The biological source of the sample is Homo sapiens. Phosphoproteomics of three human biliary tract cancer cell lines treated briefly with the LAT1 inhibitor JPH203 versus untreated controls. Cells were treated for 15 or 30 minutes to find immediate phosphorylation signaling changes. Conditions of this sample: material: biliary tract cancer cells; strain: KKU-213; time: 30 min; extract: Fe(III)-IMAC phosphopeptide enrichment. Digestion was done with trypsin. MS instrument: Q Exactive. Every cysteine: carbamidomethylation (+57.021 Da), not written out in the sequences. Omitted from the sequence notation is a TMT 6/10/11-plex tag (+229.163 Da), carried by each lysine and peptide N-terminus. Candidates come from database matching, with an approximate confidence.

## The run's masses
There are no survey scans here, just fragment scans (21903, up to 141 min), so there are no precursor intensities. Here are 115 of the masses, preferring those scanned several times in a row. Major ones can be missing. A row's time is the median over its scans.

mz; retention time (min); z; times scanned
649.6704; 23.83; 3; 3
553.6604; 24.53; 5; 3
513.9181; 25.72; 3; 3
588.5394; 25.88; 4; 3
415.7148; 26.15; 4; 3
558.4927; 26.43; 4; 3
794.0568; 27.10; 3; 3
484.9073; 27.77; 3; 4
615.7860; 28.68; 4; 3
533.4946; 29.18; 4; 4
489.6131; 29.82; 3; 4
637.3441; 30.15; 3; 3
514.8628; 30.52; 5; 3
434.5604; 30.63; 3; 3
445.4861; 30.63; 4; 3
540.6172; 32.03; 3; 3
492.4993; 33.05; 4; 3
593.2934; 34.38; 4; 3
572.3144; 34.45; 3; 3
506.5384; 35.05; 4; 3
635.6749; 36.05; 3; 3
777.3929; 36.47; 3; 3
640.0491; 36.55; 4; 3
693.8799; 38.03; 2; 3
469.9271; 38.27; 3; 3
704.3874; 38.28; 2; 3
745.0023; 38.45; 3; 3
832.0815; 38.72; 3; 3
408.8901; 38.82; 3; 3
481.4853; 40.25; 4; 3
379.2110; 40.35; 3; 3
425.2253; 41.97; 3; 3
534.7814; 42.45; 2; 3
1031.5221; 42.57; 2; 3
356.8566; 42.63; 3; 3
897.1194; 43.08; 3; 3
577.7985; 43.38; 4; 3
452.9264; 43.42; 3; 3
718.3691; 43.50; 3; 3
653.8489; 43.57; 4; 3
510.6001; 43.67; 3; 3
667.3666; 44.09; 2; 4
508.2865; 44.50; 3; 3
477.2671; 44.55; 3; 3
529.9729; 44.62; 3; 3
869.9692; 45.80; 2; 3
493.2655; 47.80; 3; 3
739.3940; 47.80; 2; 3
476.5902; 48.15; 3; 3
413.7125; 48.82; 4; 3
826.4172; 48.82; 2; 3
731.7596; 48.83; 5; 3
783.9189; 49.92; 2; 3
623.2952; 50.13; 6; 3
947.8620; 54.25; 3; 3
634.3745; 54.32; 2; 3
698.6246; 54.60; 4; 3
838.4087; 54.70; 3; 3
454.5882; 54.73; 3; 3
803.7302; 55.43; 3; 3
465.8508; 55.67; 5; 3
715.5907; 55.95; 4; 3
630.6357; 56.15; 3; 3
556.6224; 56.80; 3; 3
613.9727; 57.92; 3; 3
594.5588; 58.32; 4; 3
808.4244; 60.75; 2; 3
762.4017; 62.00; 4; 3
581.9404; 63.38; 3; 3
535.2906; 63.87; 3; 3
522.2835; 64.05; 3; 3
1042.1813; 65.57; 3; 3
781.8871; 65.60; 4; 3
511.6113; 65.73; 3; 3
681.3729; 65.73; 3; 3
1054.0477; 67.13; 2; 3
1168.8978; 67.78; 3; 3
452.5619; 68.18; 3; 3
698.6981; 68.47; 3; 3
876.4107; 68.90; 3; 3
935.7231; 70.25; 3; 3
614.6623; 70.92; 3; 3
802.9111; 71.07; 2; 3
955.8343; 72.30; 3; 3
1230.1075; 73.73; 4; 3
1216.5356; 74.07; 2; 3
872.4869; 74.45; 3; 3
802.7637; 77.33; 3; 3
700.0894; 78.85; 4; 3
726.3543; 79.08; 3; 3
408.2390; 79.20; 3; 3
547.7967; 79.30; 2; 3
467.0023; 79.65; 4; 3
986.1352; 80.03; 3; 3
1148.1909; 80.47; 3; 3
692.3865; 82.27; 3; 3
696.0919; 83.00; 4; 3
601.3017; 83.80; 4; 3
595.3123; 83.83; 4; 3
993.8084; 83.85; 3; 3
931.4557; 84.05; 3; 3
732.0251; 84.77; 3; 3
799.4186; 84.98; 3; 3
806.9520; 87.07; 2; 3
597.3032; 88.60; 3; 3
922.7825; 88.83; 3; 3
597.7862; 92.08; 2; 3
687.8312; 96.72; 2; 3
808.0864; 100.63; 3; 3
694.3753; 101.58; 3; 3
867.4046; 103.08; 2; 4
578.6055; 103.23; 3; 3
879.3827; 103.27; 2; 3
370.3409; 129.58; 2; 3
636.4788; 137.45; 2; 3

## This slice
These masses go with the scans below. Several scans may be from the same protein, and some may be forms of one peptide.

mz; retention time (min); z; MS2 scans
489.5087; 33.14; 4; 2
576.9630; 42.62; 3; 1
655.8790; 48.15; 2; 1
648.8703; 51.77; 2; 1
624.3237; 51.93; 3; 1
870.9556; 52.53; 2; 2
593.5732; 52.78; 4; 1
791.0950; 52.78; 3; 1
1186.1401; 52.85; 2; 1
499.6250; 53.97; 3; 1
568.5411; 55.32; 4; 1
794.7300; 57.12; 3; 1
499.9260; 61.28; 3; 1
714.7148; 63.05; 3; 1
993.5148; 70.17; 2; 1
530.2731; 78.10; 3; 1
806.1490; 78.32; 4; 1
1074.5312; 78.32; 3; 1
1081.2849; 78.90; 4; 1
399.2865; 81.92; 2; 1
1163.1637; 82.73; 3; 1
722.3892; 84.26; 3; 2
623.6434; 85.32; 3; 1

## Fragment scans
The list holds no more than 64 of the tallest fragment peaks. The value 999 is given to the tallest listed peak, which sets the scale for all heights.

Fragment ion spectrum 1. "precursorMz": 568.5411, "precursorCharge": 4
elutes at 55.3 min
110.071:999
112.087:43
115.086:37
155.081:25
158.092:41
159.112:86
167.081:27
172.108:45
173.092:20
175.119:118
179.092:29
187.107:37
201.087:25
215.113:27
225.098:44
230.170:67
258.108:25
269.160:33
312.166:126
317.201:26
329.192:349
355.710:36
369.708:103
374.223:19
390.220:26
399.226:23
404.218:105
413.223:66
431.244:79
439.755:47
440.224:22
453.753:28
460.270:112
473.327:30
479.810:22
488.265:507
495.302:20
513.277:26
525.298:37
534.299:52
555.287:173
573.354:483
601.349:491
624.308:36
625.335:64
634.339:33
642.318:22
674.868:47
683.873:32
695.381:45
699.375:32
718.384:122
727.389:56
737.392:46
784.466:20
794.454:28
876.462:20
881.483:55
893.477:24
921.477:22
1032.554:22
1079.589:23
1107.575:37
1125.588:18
What it could be:
1. SGGGLHS[+79.9663]VAEGVRLSPEPGR (65%)
2. SGGGLHSVAEGVRLS[+79.9663]PEPGR (30%)
From: Box C/D snoRNA protein 1 (ZNHIT6, Q9NWK9)
Fragment annotation (best match):
110.07  immonium H
112.09  immonium R-NH3
155.08  internal-PG
158.09  y(1)-NH3
173.09  internal-AE-CO
175.12  y(1)
201.09  internal-AE
215.11  y(2)-NH3
230.17  cleaved tag
258.11  internal-AEG
312.17  y(3)-NH3
317.20  b(1)
329.19  y(3)
369.71  b(6)²⁺
374.22  b(2)
404.22  b(7)-H3PO4²⁺
431.24  b(3)
440.22  y(4)-H2O
453.75  b(8)-H3PO4²⁺
460.27  a(4)
488.27  b(4)
525.30  y(10)-H2O²⁺
534.30  y(10)²⁺
555.29  y(5)
573.35  a(5)
601.35  b(5)
624.31  y(6)-H2O
625.34  y(12)-H2O²⁺
634.34  y(12)²⁺
642.32  y(6)
674.87  y(13)-H2O²⁺
683.87  y(13)²⁺
718.38  y(14)-H3PO4²⁺
737.39  y(7)-H2O

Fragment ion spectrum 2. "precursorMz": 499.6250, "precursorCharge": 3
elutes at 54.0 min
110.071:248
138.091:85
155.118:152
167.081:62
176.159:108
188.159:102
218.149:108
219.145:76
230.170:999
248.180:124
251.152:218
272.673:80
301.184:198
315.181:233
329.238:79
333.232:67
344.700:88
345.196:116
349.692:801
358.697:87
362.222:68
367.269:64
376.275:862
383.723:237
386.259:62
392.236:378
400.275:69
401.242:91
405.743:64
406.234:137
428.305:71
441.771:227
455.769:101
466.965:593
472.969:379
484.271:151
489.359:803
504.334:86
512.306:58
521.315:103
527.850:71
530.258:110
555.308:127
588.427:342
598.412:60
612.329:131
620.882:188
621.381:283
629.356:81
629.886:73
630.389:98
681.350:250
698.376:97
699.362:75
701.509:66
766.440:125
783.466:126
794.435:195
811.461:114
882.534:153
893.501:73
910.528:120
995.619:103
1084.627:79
What it could be:
1. DRAGS[+79.9663]IVLK (99%)
From: Actin-related protein 2/3 complex subunit 5 (ARPC5, O15511)
Fragment annotation:
230.17  cleaved tag
251.15  b(2)²⁺
315.18  b(4)²⁺
345.20  b(1)
349.69  b(5)-H3PO4²⁺
376.28  y(1)
406.23  b(6)-H3PO4²⁺
455.77  b(7)-H3PO4²⁺
466.97  precursor-H3PO4³⁺
484.27  b(2)-NH3
489.36  y(2)
512.31  b(8)-H3PO4²⁺
527.85  y(8)-H3PO4²⁺
555.31  b(3)-NH3
588.43  y(3)
612.33  b(4)-NH3
629.36  b(4)
698.38  b(5)-H3PO4
701.51  y(4)
811.46  b(6)-H3PO4
910.53  b(7)-H3PO4

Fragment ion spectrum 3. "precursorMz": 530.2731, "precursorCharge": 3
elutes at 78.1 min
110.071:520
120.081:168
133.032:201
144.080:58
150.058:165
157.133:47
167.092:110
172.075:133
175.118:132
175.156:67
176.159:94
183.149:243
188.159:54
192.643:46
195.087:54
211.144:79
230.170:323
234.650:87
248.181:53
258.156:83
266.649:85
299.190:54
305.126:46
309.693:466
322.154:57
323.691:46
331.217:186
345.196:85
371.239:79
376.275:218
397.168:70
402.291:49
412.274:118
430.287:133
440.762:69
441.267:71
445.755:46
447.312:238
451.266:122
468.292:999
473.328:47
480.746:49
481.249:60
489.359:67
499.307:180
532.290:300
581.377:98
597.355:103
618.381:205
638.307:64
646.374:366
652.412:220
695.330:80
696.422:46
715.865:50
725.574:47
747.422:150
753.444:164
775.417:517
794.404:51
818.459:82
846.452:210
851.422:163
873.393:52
What it could be:
1. TVS[+79.9663]FEALPIM[+15.9949]R (98%)
From: Serine/threonine-protein phosphatase 6 regulatory ankyrin repeat subunit A (ANKRD28, O15084)
Fragment annotation:
120.08  immonium F
175.12  y(1)
230.17  cleaved tag
234.65  y(4)-CH4SO²⁺
258.16  y(2)-CH4SO
266.65  y(4)²⁺
305.13  y(2)-NH3
322.15  y(2)
331.22  b(1)
371.24  y(3)-CH4SO
402.29  a(2)
412.27  b(2)-H2O
430.29  b(2)
468.29  y(4)-CH4SO
499.31  b(3)-H3PO4
532.29  y(4)
581.38  y(5)-CH4SO
646.37  b(4)-H3PO4
652.41  y(6)-CH4SO
775.42  b(5)-H3PO4
846.45  b(6)-H3PO4
873.39  b(5)

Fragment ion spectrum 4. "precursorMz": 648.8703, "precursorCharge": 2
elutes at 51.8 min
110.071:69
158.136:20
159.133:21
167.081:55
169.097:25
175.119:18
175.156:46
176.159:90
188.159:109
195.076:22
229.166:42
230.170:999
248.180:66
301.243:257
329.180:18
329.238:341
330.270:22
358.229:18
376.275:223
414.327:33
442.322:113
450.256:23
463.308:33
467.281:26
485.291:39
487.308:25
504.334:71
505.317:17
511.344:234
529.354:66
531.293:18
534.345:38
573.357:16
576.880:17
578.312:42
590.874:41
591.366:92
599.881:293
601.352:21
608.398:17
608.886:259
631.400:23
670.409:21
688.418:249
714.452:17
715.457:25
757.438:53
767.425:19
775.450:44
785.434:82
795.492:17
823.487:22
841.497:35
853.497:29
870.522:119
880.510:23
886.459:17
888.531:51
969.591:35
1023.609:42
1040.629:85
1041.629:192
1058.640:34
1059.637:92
What it could be:
1. VIS[+79.9663]PSQK (99%)
From: Putative Polycomb group protein ASXL2 (ASXL2, Q76L83)
Fragment annotation:
230.17  cleaved tag
301.24  a(1)
329.24  b(1)
376.28  y(1)
414.33  a(2)
442.32  b(2)
487.31  y(2)-NH3
504.33  y(2)
511.34  b(3)-H3PO4
573.36  y(3)-H2O
591.37  y(3)
599.88  precursor-H3PO4²⁺
608.40  b(4)-H3PO4
670.41  y(4)-H2O
688.42  y(4)
757.44  y(5)-H3PO4
823.49  b(6)-H3PO4
870.52  y(6)-H3PO4

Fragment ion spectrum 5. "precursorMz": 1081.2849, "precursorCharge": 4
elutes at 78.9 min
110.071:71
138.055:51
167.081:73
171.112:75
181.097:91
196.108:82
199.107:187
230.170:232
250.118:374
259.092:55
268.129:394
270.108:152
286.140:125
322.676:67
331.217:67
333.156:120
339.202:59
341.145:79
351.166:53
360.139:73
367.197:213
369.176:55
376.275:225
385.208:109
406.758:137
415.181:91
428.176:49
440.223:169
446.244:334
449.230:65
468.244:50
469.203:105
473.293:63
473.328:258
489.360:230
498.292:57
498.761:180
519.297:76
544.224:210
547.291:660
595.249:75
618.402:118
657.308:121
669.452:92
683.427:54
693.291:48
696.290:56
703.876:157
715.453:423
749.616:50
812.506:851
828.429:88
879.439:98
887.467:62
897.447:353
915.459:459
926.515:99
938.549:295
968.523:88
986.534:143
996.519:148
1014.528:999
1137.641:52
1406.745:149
What it could be: no reliable match

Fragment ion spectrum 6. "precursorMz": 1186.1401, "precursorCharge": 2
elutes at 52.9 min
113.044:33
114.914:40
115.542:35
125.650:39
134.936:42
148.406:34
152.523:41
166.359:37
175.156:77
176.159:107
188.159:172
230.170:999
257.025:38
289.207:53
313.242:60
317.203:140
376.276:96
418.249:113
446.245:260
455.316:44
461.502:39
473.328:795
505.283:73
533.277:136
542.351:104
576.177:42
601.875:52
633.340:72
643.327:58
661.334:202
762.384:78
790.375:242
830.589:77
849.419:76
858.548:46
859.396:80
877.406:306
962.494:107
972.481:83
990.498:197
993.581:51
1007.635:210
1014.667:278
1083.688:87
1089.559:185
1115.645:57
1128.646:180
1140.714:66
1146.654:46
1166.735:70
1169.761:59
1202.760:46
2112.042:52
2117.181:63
What it could be:
1. SESQESLVTS[+79.9663]PSKPK (98%)
From: Putative Polycomb group protein ASXL2 (ASXL2, Q76L83)
Fragment annotation:
230.17  cleaved tag
289.21  a(1)
317.20  b(1)
376.28  y(1)
418.25  a(2)
446.25  b(2)
455.32  y(2)-H2O
473.33  y(2)
505.28  a(3)
533.28  b(3)
542.35  internal-PSK
633.34  y(7)-NH3²⁺
643.33  b(4)-H2O
661.33  b(4)
762.38  a(5)
790.38  b(5)
830.59  y(3)
849.42  a(6)
859.40  b(6)-H2O
877.41  b(6)
962.49  a(7)
972.48  b(7)-H2O
990.50  b(7)
1014.67  y(5)
1083.69  y(6)-H3PO4
1089.56  b(8)

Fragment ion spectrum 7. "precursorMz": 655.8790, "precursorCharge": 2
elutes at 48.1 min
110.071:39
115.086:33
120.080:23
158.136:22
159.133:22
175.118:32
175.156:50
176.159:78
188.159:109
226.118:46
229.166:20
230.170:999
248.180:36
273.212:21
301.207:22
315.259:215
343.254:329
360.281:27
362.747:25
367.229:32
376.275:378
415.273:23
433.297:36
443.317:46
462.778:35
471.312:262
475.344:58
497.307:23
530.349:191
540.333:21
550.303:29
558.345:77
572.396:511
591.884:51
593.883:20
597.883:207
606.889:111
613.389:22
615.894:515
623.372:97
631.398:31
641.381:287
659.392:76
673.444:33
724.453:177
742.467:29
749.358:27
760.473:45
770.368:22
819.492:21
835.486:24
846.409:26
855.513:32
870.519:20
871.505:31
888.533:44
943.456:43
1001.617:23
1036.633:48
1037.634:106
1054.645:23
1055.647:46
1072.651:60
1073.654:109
What it could be:
1. IQST[+79.9663]PVK (80%)
2. IQS[+79.9663]TPVK (15%)
From: Ras-related protein Rab-1A (RAB1A, P62820)
Fragment annotation (best match):
230.17  cleaved tag
315.26  a(1)
343.25  b(1)
376.28  y(1)
443.32  a(2)
471.31  b(2)
475.34  y(2)
530.35  a(3)
540.33  b(3)-H2O
558.35  b(3)
572.40  y(3)
606.89  precursor-H3PO4²⁺
641.38  b(4)-H3PO4
742.47  y(5)-H3PO4
870.52  y(6)-H3PO4

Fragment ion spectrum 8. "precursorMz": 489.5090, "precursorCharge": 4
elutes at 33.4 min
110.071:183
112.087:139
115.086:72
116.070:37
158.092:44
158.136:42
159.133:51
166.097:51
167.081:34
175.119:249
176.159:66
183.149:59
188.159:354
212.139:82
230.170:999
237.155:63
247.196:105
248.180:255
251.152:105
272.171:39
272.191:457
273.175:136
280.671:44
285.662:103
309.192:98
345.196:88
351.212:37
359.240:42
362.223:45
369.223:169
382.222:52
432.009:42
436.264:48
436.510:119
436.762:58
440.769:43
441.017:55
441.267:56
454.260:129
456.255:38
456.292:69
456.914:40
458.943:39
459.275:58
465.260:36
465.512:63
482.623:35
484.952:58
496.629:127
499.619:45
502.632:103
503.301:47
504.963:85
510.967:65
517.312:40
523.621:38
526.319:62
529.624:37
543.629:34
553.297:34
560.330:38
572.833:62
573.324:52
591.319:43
What it could be: not identified

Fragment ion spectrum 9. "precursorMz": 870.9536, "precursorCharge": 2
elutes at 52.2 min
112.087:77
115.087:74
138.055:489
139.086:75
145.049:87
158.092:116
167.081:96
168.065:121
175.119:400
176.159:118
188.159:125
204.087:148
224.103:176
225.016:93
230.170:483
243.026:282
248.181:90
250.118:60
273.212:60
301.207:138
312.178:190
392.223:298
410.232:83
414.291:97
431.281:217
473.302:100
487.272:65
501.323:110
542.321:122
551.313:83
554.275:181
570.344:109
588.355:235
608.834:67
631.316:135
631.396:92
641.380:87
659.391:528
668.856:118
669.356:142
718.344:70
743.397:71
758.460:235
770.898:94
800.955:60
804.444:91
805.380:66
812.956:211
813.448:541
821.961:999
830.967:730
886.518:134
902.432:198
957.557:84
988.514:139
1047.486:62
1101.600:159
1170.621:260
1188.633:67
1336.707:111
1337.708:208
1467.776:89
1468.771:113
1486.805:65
What it could be:
1. SRS[+79.9663]LGGAVGSVASGAR (85%)
From: E3 ubiquitin-protein ligase ZNRF2 (ZNRF2, Q8NHG8)
Fragment annotation:
112.09  immonium R-NH3
158.09  y(1)-NH3
175.12  y(1)
230.17  cleaved tag
473.30  b(2)
542.32  b(3)-H3PO4
821.96  precursor-H3PO4²⁺
988.51  y(12)
1101.60  y(13)
1170.62  y(14)-H3PO4

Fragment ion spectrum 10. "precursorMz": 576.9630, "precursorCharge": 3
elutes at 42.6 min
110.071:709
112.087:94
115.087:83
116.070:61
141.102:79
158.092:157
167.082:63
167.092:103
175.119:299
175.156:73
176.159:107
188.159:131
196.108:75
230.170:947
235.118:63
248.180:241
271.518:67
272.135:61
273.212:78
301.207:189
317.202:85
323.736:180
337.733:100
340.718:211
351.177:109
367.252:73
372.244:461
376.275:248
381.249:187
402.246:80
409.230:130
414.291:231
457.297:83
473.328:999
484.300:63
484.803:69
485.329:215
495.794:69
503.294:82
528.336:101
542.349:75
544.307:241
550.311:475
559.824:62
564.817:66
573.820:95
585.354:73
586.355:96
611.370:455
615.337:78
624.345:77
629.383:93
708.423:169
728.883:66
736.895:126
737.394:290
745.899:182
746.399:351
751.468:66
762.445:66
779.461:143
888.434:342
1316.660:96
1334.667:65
What it could be:
1. SKS[+79.9663]PCQTLGGR (90%)
From: TERF1-interacting nuclear factor 2 (TINF2, Q9BSI4)
Fragment annotation:
112.09  immonium R-NH3
158.09  y(1)-NH3
175.12  y(1)
230.17  cleaved tag
272.14  y(3)-NH3
317.20  b(1)
337.73  b(2)²⁺
372.24  b(3)-H3PO4²⁺
402.25  y(4)
503.29  y(5)
544.31  precursor-H3PO4³⁺
564.82  b(6)-H3PO4²⁺
615.34  b(7)-H3PO4²⁺
888.43  y(8)

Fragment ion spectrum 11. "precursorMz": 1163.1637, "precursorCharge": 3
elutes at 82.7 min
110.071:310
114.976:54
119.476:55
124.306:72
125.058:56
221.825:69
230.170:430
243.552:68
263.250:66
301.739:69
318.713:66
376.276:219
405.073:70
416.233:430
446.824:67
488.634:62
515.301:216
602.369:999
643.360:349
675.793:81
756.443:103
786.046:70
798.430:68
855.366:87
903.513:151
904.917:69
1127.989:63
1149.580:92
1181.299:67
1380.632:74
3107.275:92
What it could be:
1. ADVQLFMDDDS[+79.9663]YSHHS[+79.9663]GLEYADPEK (15%)
2. ADVQLFMDDDSYSHHS[+79.9663]GLEY[+79.9663]ADPEK (15%)
3. ADVQLFMDDDS[+79.9663]YSHHSGLEY[+79.9663]ADPEK (10%)
4. ADVQLFMDDDSYS[+79.9663]HHS[+79.9663]GLEYADPEK (10%)
From: Caveolin-2 (CAV2, P51636), if the peptide is right
Fragment annotation (best match):
110.07  immonium H
230.17  cleaved tag
376.28  y(1)
416.23  b(2)
515.30  b(3)
602.37  y(3)
643.36  b(4)
756.44  b(5)
903.51  b(6)
1149.58  b(8)

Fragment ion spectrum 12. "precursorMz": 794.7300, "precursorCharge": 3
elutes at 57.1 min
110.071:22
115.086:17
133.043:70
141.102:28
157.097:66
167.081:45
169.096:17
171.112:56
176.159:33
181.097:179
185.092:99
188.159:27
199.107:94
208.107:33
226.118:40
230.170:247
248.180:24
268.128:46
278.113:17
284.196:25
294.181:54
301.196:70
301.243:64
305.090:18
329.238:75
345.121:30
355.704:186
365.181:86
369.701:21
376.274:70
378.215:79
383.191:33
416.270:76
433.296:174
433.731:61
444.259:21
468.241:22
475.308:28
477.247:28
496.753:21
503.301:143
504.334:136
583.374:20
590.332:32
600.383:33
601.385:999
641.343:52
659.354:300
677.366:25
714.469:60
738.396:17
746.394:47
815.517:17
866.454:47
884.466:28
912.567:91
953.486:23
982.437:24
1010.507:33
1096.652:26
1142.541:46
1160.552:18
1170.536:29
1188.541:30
What it could be:
1. VSSSS[+79.9663]PQSGCPSPTIPAGK (85%)
2. VSSSSPQS[+79.9663]GCPSPTIPAGK (10%)
From: Putative Polycomb group protein ASXL2 (ASXL2, Q76L83)
Fragment annotation (best match):
133.04  immonium C(cam)
141.10  internal-PA-CO
157.10  internal-PS-CO
167.08  internal-PS-H2O
169.10  internal-PA
171.11  internal-PT-CO
181.10  internal-PT-H2O
185.09  internal-PS
199.11  internal-PT
226.12  internal-PQ
230.17  cleaved tag
301.20  y(4)²⁺
301.24  a(1)
305.09  internal-SGC
329.24  b(1)
345.12  internal-CPS
376.27  y(1)
383.19  internal-PSPT
416.27  b(2)
433.30  y(2)
475.31  a(3)
503.30  b(3)
504.33  y(3)
583.37  y(4)-H2O
590.33  b(4)
601.39  y(4)
659.35  b(5)-H3PO4
714.47  y(5)
815.52  y(6)
884.47  b(7)-H3PO4
912.57  y(7)
982.44  b(7)
1096.65  y(9)
1188.54  b(10)-H3PO4

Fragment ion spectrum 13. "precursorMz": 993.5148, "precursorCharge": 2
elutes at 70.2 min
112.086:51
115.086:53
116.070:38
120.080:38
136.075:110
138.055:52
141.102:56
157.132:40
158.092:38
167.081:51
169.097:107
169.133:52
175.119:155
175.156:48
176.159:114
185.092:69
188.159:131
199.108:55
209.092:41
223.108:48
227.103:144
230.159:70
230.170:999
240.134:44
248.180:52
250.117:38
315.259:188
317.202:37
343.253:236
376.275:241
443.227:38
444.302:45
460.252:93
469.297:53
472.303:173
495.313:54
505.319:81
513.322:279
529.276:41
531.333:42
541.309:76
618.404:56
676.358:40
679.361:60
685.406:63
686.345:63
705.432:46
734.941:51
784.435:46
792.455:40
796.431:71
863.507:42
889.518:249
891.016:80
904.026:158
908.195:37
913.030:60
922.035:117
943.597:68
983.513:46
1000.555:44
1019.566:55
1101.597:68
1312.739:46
What it could be:
1. ITS[+79.9663]PLM[+15.9949]EPSSIEK (95%)
From: Proteasome subunit alpha type-5 (PSMA5, P28066)
Fragment annotation:
230.17  cleaved tag
315.26  a(1)
343.25  b(1)
376.28  y(1)
444.30  b(2)
505.32  y(2)
513.32  b(3)-H3PO4
618.40  y(3)
679.36  y(10)-H2O²⁺
705.43  y(4)
889.52  y(6)
1000.56  y(7)-H2O
1101.60  y(8)-CH4SO

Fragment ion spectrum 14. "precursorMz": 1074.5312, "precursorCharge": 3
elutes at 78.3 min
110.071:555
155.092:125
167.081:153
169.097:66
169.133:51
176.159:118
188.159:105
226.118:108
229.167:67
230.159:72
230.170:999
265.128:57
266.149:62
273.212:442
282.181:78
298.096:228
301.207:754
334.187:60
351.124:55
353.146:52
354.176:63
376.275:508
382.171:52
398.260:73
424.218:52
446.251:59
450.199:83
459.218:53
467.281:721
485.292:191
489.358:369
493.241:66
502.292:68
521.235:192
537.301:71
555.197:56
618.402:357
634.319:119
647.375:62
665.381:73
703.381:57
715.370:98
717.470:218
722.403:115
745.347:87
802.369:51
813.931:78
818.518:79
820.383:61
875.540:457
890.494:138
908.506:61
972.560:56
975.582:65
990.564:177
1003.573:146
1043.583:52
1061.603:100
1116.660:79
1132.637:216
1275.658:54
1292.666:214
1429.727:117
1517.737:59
What it could be:
1. APS[+79.9663]PTGPALISGAS[+79.9663]PVHCAADGTVELK (50%)
2. APSPT[+79.9663]GPALISGAS[+79.9663]PVHCAADGTVELK (20%)
3. APS[+79.9663]PTGPALIS[+79.9663]GASPVHCAADGTVELK (15%)
4. APSPT[+79.9663]GPALIS[+79.9663]GASPVHCAADGTVELK (5%)
From: Putative Polycomb group protein ASXL2 (ASXL2, Q76L83)
Fragment annotation (best match):
110.07  immonium H
169.10  internal-PA
226.12  internal-GPA
230.17  cleaved tag
273.21  a(1)
282.18  internal-PAL
298.10  internal-HC
301.21  b(1)
334.19  internal-PVH
376.28  y(1)
398.26  b(2)
424.22  internal-PTGPA
467.28  b(3)-H3PO4
489.36  y(2)
537.30  internal-PTGPAL
618.40  y(3)
665.38  b(5)-H3PO4
715.37  y(11)²⁺
717.47  y(4)
722.40  b(6)-H3PO4
745.35  b(5)-H2O
802.37  b(6)-H2O
818.52  y(5)
820.38  b(6)
875.54  y(6)
890.49  b(8)-H3PO4
972.56  y(7)-H2O
990.56  y(7)
1003.57  b(9)-H3PO4
1043.58  y(8)-H2O
1061.60  y(8)
1116.66  b(10)-H3PO4
1132.64  y(9)
1292.67  y(10)
1429.73  b(13)

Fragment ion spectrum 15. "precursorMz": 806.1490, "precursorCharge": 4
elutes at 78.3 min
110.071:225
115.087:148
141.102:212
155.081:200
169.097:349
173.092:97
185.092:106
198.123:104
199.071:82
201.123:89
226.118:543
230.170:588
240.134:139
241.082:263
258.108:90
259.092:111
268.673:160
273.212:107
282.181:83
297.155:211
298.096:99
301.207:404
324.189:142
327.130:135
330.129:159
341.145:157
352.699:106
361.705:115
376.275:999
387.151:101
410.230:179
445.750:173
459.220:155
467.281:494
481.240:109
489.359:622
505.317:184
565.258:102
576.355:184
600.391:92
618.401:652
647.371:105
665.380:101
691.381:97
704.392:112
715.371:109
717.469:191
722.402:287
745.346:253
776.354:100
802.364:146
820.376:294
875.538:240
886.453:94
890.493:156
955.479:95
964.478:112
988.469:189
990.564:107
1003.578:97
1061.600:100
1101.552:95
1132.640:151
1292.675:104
What it could be:
1. APS[+79.9663]PTGPALISGAS[+79.9663]PVHCAADGTVELK (75%)
2. APS[+79.9663]PTGPALIS[+79.9663]GASPVHCAADGTVELK (20%)
From: Putative Polycomb group protein ASXL2 (ASXL2, Q76L83)
Fragment annotation (best match):
110.07  immonium H
141.10  internal-PA-CO
155.08  internal-GP
169.10  internal-PA
201.12  internal-IS
226.12  internal-GPA
230.17  cleaved tag
258.11  internal-AAD
273.21  a(1)
282.18  internal-PAL
298.10  internal-HC
301.21  b(1)
376.28  y(1)
467.28  b(3)-H3PO4
489.36  y(2)
565.26  b(3)
600.39  y(3)-H2O
618.40  y(3)
665.38  b(5)-H3PO4
715.37  y(11)²⁺
717.47  y(4)
722.40  b(6)-H3PO4
745.35  b(5)-H2O
802.36  b(6)-H2O
820.38  b(6)
875.54  y(6)
890.49  b(8)-H3PO4
955.48  y(17)-H3PO4²⁺
988.47  b(8)
990.56  y(7)
1003.58  b(9)-H3PO4
1061.60  y(8)
1101.55  b(9)
1132.64  y(9)
1292.68  y(10)

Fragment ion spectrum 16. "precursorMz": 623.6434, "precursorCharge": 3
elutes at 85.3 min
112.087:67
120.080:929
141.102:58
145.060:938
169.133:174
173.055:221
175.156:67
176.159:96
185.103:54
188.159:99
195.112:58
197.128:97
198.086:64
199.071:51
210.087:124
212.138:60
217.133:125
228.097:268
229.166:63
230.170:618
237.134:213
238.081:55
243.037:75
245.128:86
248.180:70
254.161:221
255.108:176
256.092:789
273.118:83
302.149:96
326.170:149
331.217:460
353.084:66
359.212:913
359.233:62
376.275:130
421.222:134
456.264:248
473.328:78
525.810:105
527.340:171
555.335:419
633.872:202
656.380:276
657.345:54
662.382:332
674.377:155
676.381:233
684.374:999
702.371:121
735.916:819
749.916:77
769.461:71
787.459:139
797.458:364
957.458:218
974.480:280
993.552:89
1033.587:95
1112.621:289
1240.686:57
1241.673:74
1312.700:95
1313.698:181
What it could be:
1. EPVEIPRPFGFQS[+79.9663]G (99%)
From: Testis-specific Y-encoded-like protein 1 (TSPYL1, Q9H0U9)
Fragment annotation:
112.09  immonium R-NH3
120.08  immonium F
145.06  y(2)-H3PO4
169.13  internal-PV-CO
197.13  internal-PV
217.13  internal-PF-CO
230.17  cleaved tag
243.04  y(2)
245.13  internal-PF
254.16  internal-PR
273.12  y(3)-H3PO4
302.15  internal-PFG
326.17  internal-PVE
331.22  a(1)
353.08  y(3)-H2O
359.21  b(1)
456.26  b(2)
525.81  b(7)²⁺
527.34  a(3)
555.34  b(3)
656.38  a(4)
676.38  b(10)²⁺
684.37  b(4)
702.37  internal-PRPFGF
749.92  b(11)²⁺
769.46  a(5)
797.46  b(5)
974.48  y(9)-H3PO4
1033.59  b(7)-NH3

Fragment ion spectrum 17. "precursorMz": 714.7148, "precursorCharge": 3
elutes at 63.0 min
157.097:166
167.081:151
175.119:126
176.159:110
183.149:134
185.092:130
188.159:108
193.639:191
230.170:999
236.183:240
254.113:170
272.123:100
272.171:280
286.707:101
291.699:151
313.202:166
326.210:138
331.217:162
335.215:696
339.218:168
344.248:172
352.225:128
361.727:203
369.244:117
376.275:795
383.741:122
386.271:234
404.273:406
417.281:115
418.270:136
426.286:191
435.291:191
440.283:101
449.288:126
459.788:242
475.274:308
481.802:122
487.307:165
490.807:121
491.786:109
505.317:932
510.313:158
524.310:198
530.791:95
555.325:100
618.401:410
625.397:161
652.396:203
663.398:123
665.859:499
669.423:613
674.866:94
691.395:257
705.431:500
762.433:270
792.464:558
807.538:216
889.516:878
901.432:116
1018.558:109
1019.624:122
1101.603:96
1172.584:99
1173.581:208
Relative to scan 13, this peptide measures about 156.11 Da heavier. Shared peaks include that scan's y(1), y(2), y(3), y(4) and y(6).
What it could be:
1. RIT[+79.9663]SPLM[+15.9949]EPSSIEK (55%)
2. RITS[+79.9663]PLM[+15.9949]EPSSIEK (45%)
From: Proteasome subunit alpha type-5 (PSMA5, P28066)
Fragment annotation (best match):
157.10  internal-SP-CO
167.08  internal-SP-H2O
185.09  internal-SP
193.64  b(1)²⁺
230.17  cleaved tag
254.11  internal-PSS-H2O
272.12  internal-PSS
291.70  b(3)-H3PO4²⁺
335.22  b(4)-H3PO4²⁺
376.28  y(1)
383.74  b(5)-H3PO4²⁺
386.27  b(1)
440.28  b(6)-H3PO4²⁺
487.31  y(2)-H2O
505.32  y(2)
618.40  y(3)
669.42  b(4)-H3PO4
705.43  y(4)
792.46  y(5)
889.52  y(6)
1018.56  y(7)
1101.60  y(8)-CH4SO

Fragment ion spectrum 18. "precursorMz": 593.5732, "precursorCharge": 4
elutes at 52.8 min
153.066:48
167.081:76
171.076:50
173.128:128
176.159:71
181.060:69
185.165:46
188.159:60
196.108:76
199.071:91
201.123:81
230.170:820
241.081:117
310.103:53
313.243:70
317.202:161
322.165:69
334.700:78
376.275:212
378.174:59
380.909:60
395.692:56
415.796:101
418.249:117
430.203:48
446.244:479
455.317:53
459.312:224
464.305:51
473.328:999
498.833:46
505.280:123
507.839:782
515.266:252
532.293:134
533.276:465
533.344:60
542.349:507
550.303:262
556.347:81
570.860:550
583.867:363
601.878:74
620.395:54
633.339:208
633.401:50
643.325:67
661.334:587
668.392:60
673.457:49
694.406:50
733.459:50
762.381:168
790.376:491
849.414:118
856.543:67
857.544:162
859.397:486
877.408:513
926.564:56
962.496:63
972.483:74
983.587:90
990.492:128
The same neutral mass as scan 6, in a different charge state and at about the same time. Shared peaks include that scan's b(2), b(3), b(4), b(5), b(6), b(7), y(1) and y(2).
What it could be:
1. SESQESLVTS[+79.9663]PSKPK (95%)
From: Putative Polycomb group protein ASXL2 (ASXL2, Q76L83)
Fragment annotation:
173.13  internal-SL-CO
201.12  internal-SL
230.17  cleaved tag
317.20  b(1)
376.28  y(1)
415.80  y(3)²⁺
418.25  a(2)
446.24  b(2)
455.32  y(2)-H2O
459.31  y(4)²⁺
473.33  y(2)
498.83  y(5)-H2O²⁺
505.28  a(3)
507.84  y(5)²⁺
515.27  b(3)-H2O
533.28  b(3)
542.35  y(6)-H3PO4²⁺
633.34  a(4)
643.33  b(4)-H2O
661.33  b(4)
762.38  a(5)
790.38  b(5)
849.41  a(6)
859.40  b(6)-H2O
877.41  b(6)
962.50  a(7)
972.48  b(7)-H2O
990.49  b(7)

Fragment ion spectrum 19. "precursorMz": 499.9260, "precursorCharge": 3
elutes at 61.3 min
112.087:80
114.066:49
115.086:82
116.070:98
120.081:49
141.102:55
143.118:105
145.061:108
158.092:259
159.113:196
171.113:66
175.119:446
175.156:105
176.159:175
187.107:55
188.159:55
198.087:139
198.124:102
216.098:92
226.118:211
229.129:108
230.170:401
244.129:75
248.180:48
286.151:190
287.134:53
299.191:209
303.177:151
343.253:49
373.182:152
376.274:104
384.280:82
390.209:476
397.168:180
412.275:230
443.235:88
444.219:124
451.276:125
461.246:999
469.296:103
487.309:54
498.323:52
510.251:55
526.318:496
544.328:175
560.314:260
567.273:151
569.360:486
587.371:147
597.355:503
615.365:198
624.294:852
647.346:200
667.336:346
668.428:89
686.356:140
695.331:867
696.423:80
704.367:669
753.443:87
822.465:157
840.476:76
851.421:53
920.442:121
What it could be:
1. S[+79.9663]LGGAVGSVASGAR (99%)
From: E3 ubiquitin-protein ligase ZNRF2 (ZNRF2, Q8NHG8)
Fragment annotation:
112.09  immonium R-NH3
143.12  internal-LG-CO
145.06  internal-GS
158.09  y(1)-NH3
159.11  internal-SV-CO
171.11  internal-LG
175.12  y(1)
187.11  internal-SV
198.09  internal-ASG-H2O
216.10  internal-ASG
226.12  internal-VGS-H2O
229.13  y(2)-NH3
230.17  cleaved tag
244.13  internal-VGS
286.15  y(3)-NH3
287.13  internal-ASGA
303.18  y(3)
373.18  y(4)-NH3
390.21  y(4)
397.17  b(1)
412.28  b(2)-H3PO4
443.24  y(5)-H2O
444.22  y(5)-NH3
461.25  y(5)
469.30  b(3)-H3PO4
510.25  b(2)
526.32  b(4)-H3PO4
560.31  y(6)
567.27  b(3)
597.36  b(5)-H3PO4
624.29  b(4)
647.35  y(7)
667.34  a(5)
686.36  y(8)-H2O
695.33  b(5)
696.42  b(6)-H3PO4
704.37  y(8)
753.44  b(7)-H3PO4
840.48  b(8)-H3PO4
851.42  b(7)
920.44  b(8)-H2O

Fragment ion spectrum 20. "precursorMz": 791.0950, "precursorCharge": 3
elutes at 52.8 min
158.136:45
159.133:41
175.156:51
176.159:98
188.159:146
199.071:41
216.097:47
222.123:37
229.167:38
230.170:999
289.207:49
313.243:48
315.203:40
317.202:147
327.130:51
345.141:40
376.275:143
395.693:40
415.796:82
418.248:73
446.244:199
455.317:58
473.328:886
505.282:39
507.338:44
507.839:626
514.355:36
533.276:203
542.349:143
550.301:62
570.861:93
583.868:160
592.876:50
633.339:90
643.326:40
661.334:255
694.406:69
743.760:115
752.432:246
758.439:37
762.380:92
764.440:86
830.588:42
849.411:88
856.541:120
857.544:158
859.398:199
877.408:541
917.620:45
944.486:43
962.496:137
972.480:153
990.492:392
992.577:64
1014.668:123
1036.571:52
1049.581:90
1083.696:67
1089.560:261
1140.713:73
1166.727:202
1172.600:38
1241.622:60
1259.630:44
The same neutral mass as scan 18, in a different charge state and at about the same time. Recurring here: that scan's b(3), b(4), b(6), b(7), y(1), y(2), y(3)²⁺ and y(5)²⁺.
What it could be:
1. SESQESLVTS[+79.9663]PSKPK (99%)
From: Putative Polycomb group protein ASXL2 (ASXL2, Q76L83)
Fragment annotation:
216.10  internal-SQ
230.17  cleaved tag
289.21  a(1)
317.20  b(1)
327.13  internal-ESQ-H2O
345.14  internal-ESQ
376.28  y(1)
415.80  y(3)²⁺
418.25  a(2)
446.24  b(2)
455.32  y(2)-H2O
473.33  y(2)
505.28  a(3)
507.84  y(5)²⁺
533.28  b(3)
542.35  y(6)-H3PO4²⁺
592.88  y(7)-H3PO4²⁺
633.34  a(4)
643.33  b(4)-H2O
661.33  b(4)
758.44  precursor-H3PO4³⁺
830.59  y(3)
849.41  a(6)
859.40  b(6)-H2O
877.41  b(6)
917.62  y(4)
962.50  a(7)
972.48  b(7)-H2O
990.49  b(7)
1014.67  y(5)
1083.70  y(6)-H3PO4
1089.56  b(8)
1172.60  b(9)-H2O
1259.63  b(10)-H3PO4

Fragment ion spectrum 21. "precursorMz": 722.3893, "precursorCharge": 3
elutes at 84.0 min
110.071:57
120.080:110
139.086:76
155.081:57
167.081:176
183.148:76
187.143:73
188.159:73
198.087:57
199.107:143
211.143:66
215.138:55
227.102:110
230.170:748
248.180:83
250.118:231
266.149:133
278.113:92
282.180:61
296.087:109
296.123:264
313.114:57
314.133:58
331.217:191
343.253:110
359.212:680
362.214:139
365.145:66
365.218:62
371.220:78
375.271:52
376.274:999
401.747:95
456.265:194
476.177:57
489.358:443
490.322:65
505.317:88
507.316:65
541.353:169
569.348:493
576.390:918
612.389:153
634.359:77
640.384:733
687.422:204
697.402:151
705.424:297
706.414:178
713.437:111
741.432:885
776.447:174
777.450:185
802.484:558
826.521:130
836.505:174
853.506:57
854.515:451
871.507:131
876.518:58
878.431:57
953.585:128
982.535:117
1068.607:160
What it could be:
1. EPLATLVDQS[+79.9663]PESLK (99%)
From: Putative Polycomb group protein ASXL2 (ASXL2, Q76L83)
Fragment annotation:
183.15  internal-PL-CO
187.14  internal-TL-CO
199.11  internal-PE-CO
211.14  internal-PL
215.14  internal-TL
227.10  internal-PE
230.17  cleaved tag
282.18  internal-PLA
296.12  internal-PES-H2O
314.13  internal-PES
331.22  a(1)
359.21  b(1)
376.27  y(1)
401.75  y(5)²⁺
456.27  b(2)
489.36  y(2)
541.35  a(3)
569.35  b(3)
576.39  y(3)
612.39  a(4)
640.38  b(4)
687.42  y(4)-H2O
713.44  a(5)
741.43  b(5)
802.48  y(5)
826.52  a(6)
836.51  b(6)-H2O
854.52  b(6)
871.51  y(6)-H3PO4
953.59  b(7)
1068.61  b(8)

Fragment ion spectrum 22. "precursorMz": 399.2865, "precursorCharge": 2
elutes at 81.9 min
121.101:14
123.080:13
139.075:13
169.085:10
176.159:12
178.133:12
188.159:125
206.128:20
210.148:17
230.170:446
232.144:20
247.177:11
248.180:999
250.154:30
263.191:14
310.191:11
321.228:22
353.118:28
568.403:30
What it could be: not identified

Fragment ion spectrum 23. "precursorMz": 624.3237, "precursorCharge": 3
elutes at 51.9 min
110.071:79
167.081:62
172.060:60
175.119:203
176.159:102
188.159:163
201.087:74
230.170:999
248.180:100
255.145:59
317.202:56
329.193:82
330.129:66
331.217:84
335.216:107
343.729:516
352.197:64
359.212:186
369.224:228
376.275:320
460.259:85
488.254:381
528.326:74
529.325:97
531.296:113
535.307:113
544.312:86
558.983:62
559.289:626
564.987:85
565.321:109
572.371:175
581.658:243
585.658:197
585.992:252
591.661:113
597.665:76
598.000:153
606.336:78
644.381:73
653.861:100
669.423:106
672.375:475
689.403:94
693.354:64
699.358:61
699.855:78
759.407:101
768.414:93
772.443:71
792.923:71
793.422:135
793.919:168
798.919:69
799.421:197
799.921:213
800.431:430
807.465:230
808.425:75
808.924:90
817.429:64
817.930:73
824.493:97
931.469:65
What it could be:
1. EEALQMSS[+79.9663]PGRK (75%)
2. EEALQMS[+79.9663]SPGRK (20%)
From: Putative Polycomb group protein ASXL2 (ASXL2, Q76L83)
Fragment annotation (best match):
230.17  cleaved tag
331.22  a(1)
335.22  y(4)-NH3²⁺
343.73  y(4)²⁺
359.21  b(1)
376.28  y(1)
460.26  a(2)
488.25  b(2)
531.30  a(3)
559.29  b(3)
572.37  y(3)-NH3
591.66  precursor-H3PO4³⁺
644.38  a(4)
669.42  y(4)-NH3
672.38  b(4)
699.36  b(11)-H3PO4²⁺
699.86  b(11)-H3PO4²⁺+i
772.44  a(5)
800.43  b(5)
931.47  b(6)

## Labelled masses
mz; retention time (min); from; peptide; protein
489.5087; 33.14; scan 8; unlabelled; -
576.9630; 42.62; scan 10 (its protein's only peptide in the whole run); SKS[+79.9663]PCQTLGGR; TINF2 (rests on one peptide)
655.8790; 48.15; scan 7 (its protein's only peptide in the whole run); IQST[+79.9663]PVK (site uncertain); RAB1A (rests on one peptide)
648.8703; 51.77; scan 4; VIS[+79.9663]PSQK; ASXL2
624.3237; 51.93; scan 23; EEALQMSS[+79.9663]PGRK (site uncertain); ASXL2
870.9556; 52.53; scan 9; SRS[+79.9663]LGGAVGSVASGAR; ZNRF2
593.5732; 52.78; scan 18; SESQESLVTS[+79.9663]PSKPK; ASXL2
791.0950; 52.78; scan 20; SESQESLVTS[+79.9663]PSKPK; ASXL2
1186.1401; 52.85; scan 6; SESQESLVTS[+79.9663]PSKPK; ASXL2
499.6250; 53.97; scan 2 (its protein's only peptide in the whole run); DRAGS[+79.9663]IVLK; ARPC5 (rests on one peptide)
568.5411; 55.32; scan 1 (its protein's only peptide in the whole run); SGGGLHS[+79.9663]VAEGVRLSPEPGR (site uncertain); ZNHIT6 (rests on one peptide)
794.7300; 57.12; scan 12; VSSSS[+79.9663]PQSGCPSPTIPAGK (site uncertain); ASXL2
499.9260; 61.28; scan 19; S[+79.9663]LGGAVGSVASGAR; ZNRF2
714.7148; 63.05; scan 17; RIT[+79.9663]SPLM[+15.9949]EPSSIEK (site uncertain); PSMA5
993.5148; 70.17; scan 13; ITS[+79.9663]PLM[+15.9949]EPSSIEK; PSMA5
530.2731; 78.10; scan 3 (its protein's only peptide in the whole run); TVS[+79.9663]FEALPIM[+15.9949]R; ANKRD28 (rests on one peptide)
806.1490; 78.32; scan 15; APS[+79.9663]PTGPALISGAS[+79.9663]PVHCAADGTVELK (site uncertain); ASXL2
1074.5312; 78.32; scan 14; APS[+79.9663]PTGPALISGAS[+79.9663]PVHCAADGTVELK (site uncertain); ASXL2
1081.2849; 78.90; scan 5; unlabelled; -
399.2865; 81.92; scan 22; unlabelled; -
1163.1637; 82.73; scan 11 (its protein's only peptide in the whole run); ADVQLFMDDDS[+79.9663]YSHHS[+79.9663]GLEYADPEK (only a guess); CAV2, if the peptide is right (rests on one peptide)
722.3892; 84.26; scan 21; EPLATLVDQS[+79.9663]PESLK; ASXL2
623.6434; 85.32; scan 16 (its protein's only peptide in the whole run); EPVEIPRPFGFQS[+79.9663]G; TSPYL1 (rests on one peptide)

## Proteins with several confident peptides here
- Scans 4, 6, 12, 14, 15, 18, 20, 21 and 23: 6 peptides of Putative Polycomb group protein ASXL2 (ASXL2, Q76L83). These scans cover residues 135-160, 433-444, 515-529, 553-567 and 832-858 of its 1435 residues.
- Scans 9 and 19: 2 peptides of E3 ubiquitin-protein ligase ZNRF2 (ZNRF2, Q8NHG8). These scans cover residues 80-95 of its 242 residues.
- Scans 13 and 17: 2 peptides of Proteasome subunit alpha type-5 (PSMA5, P28066). These scans cover residues 53-66 of its 241 residues.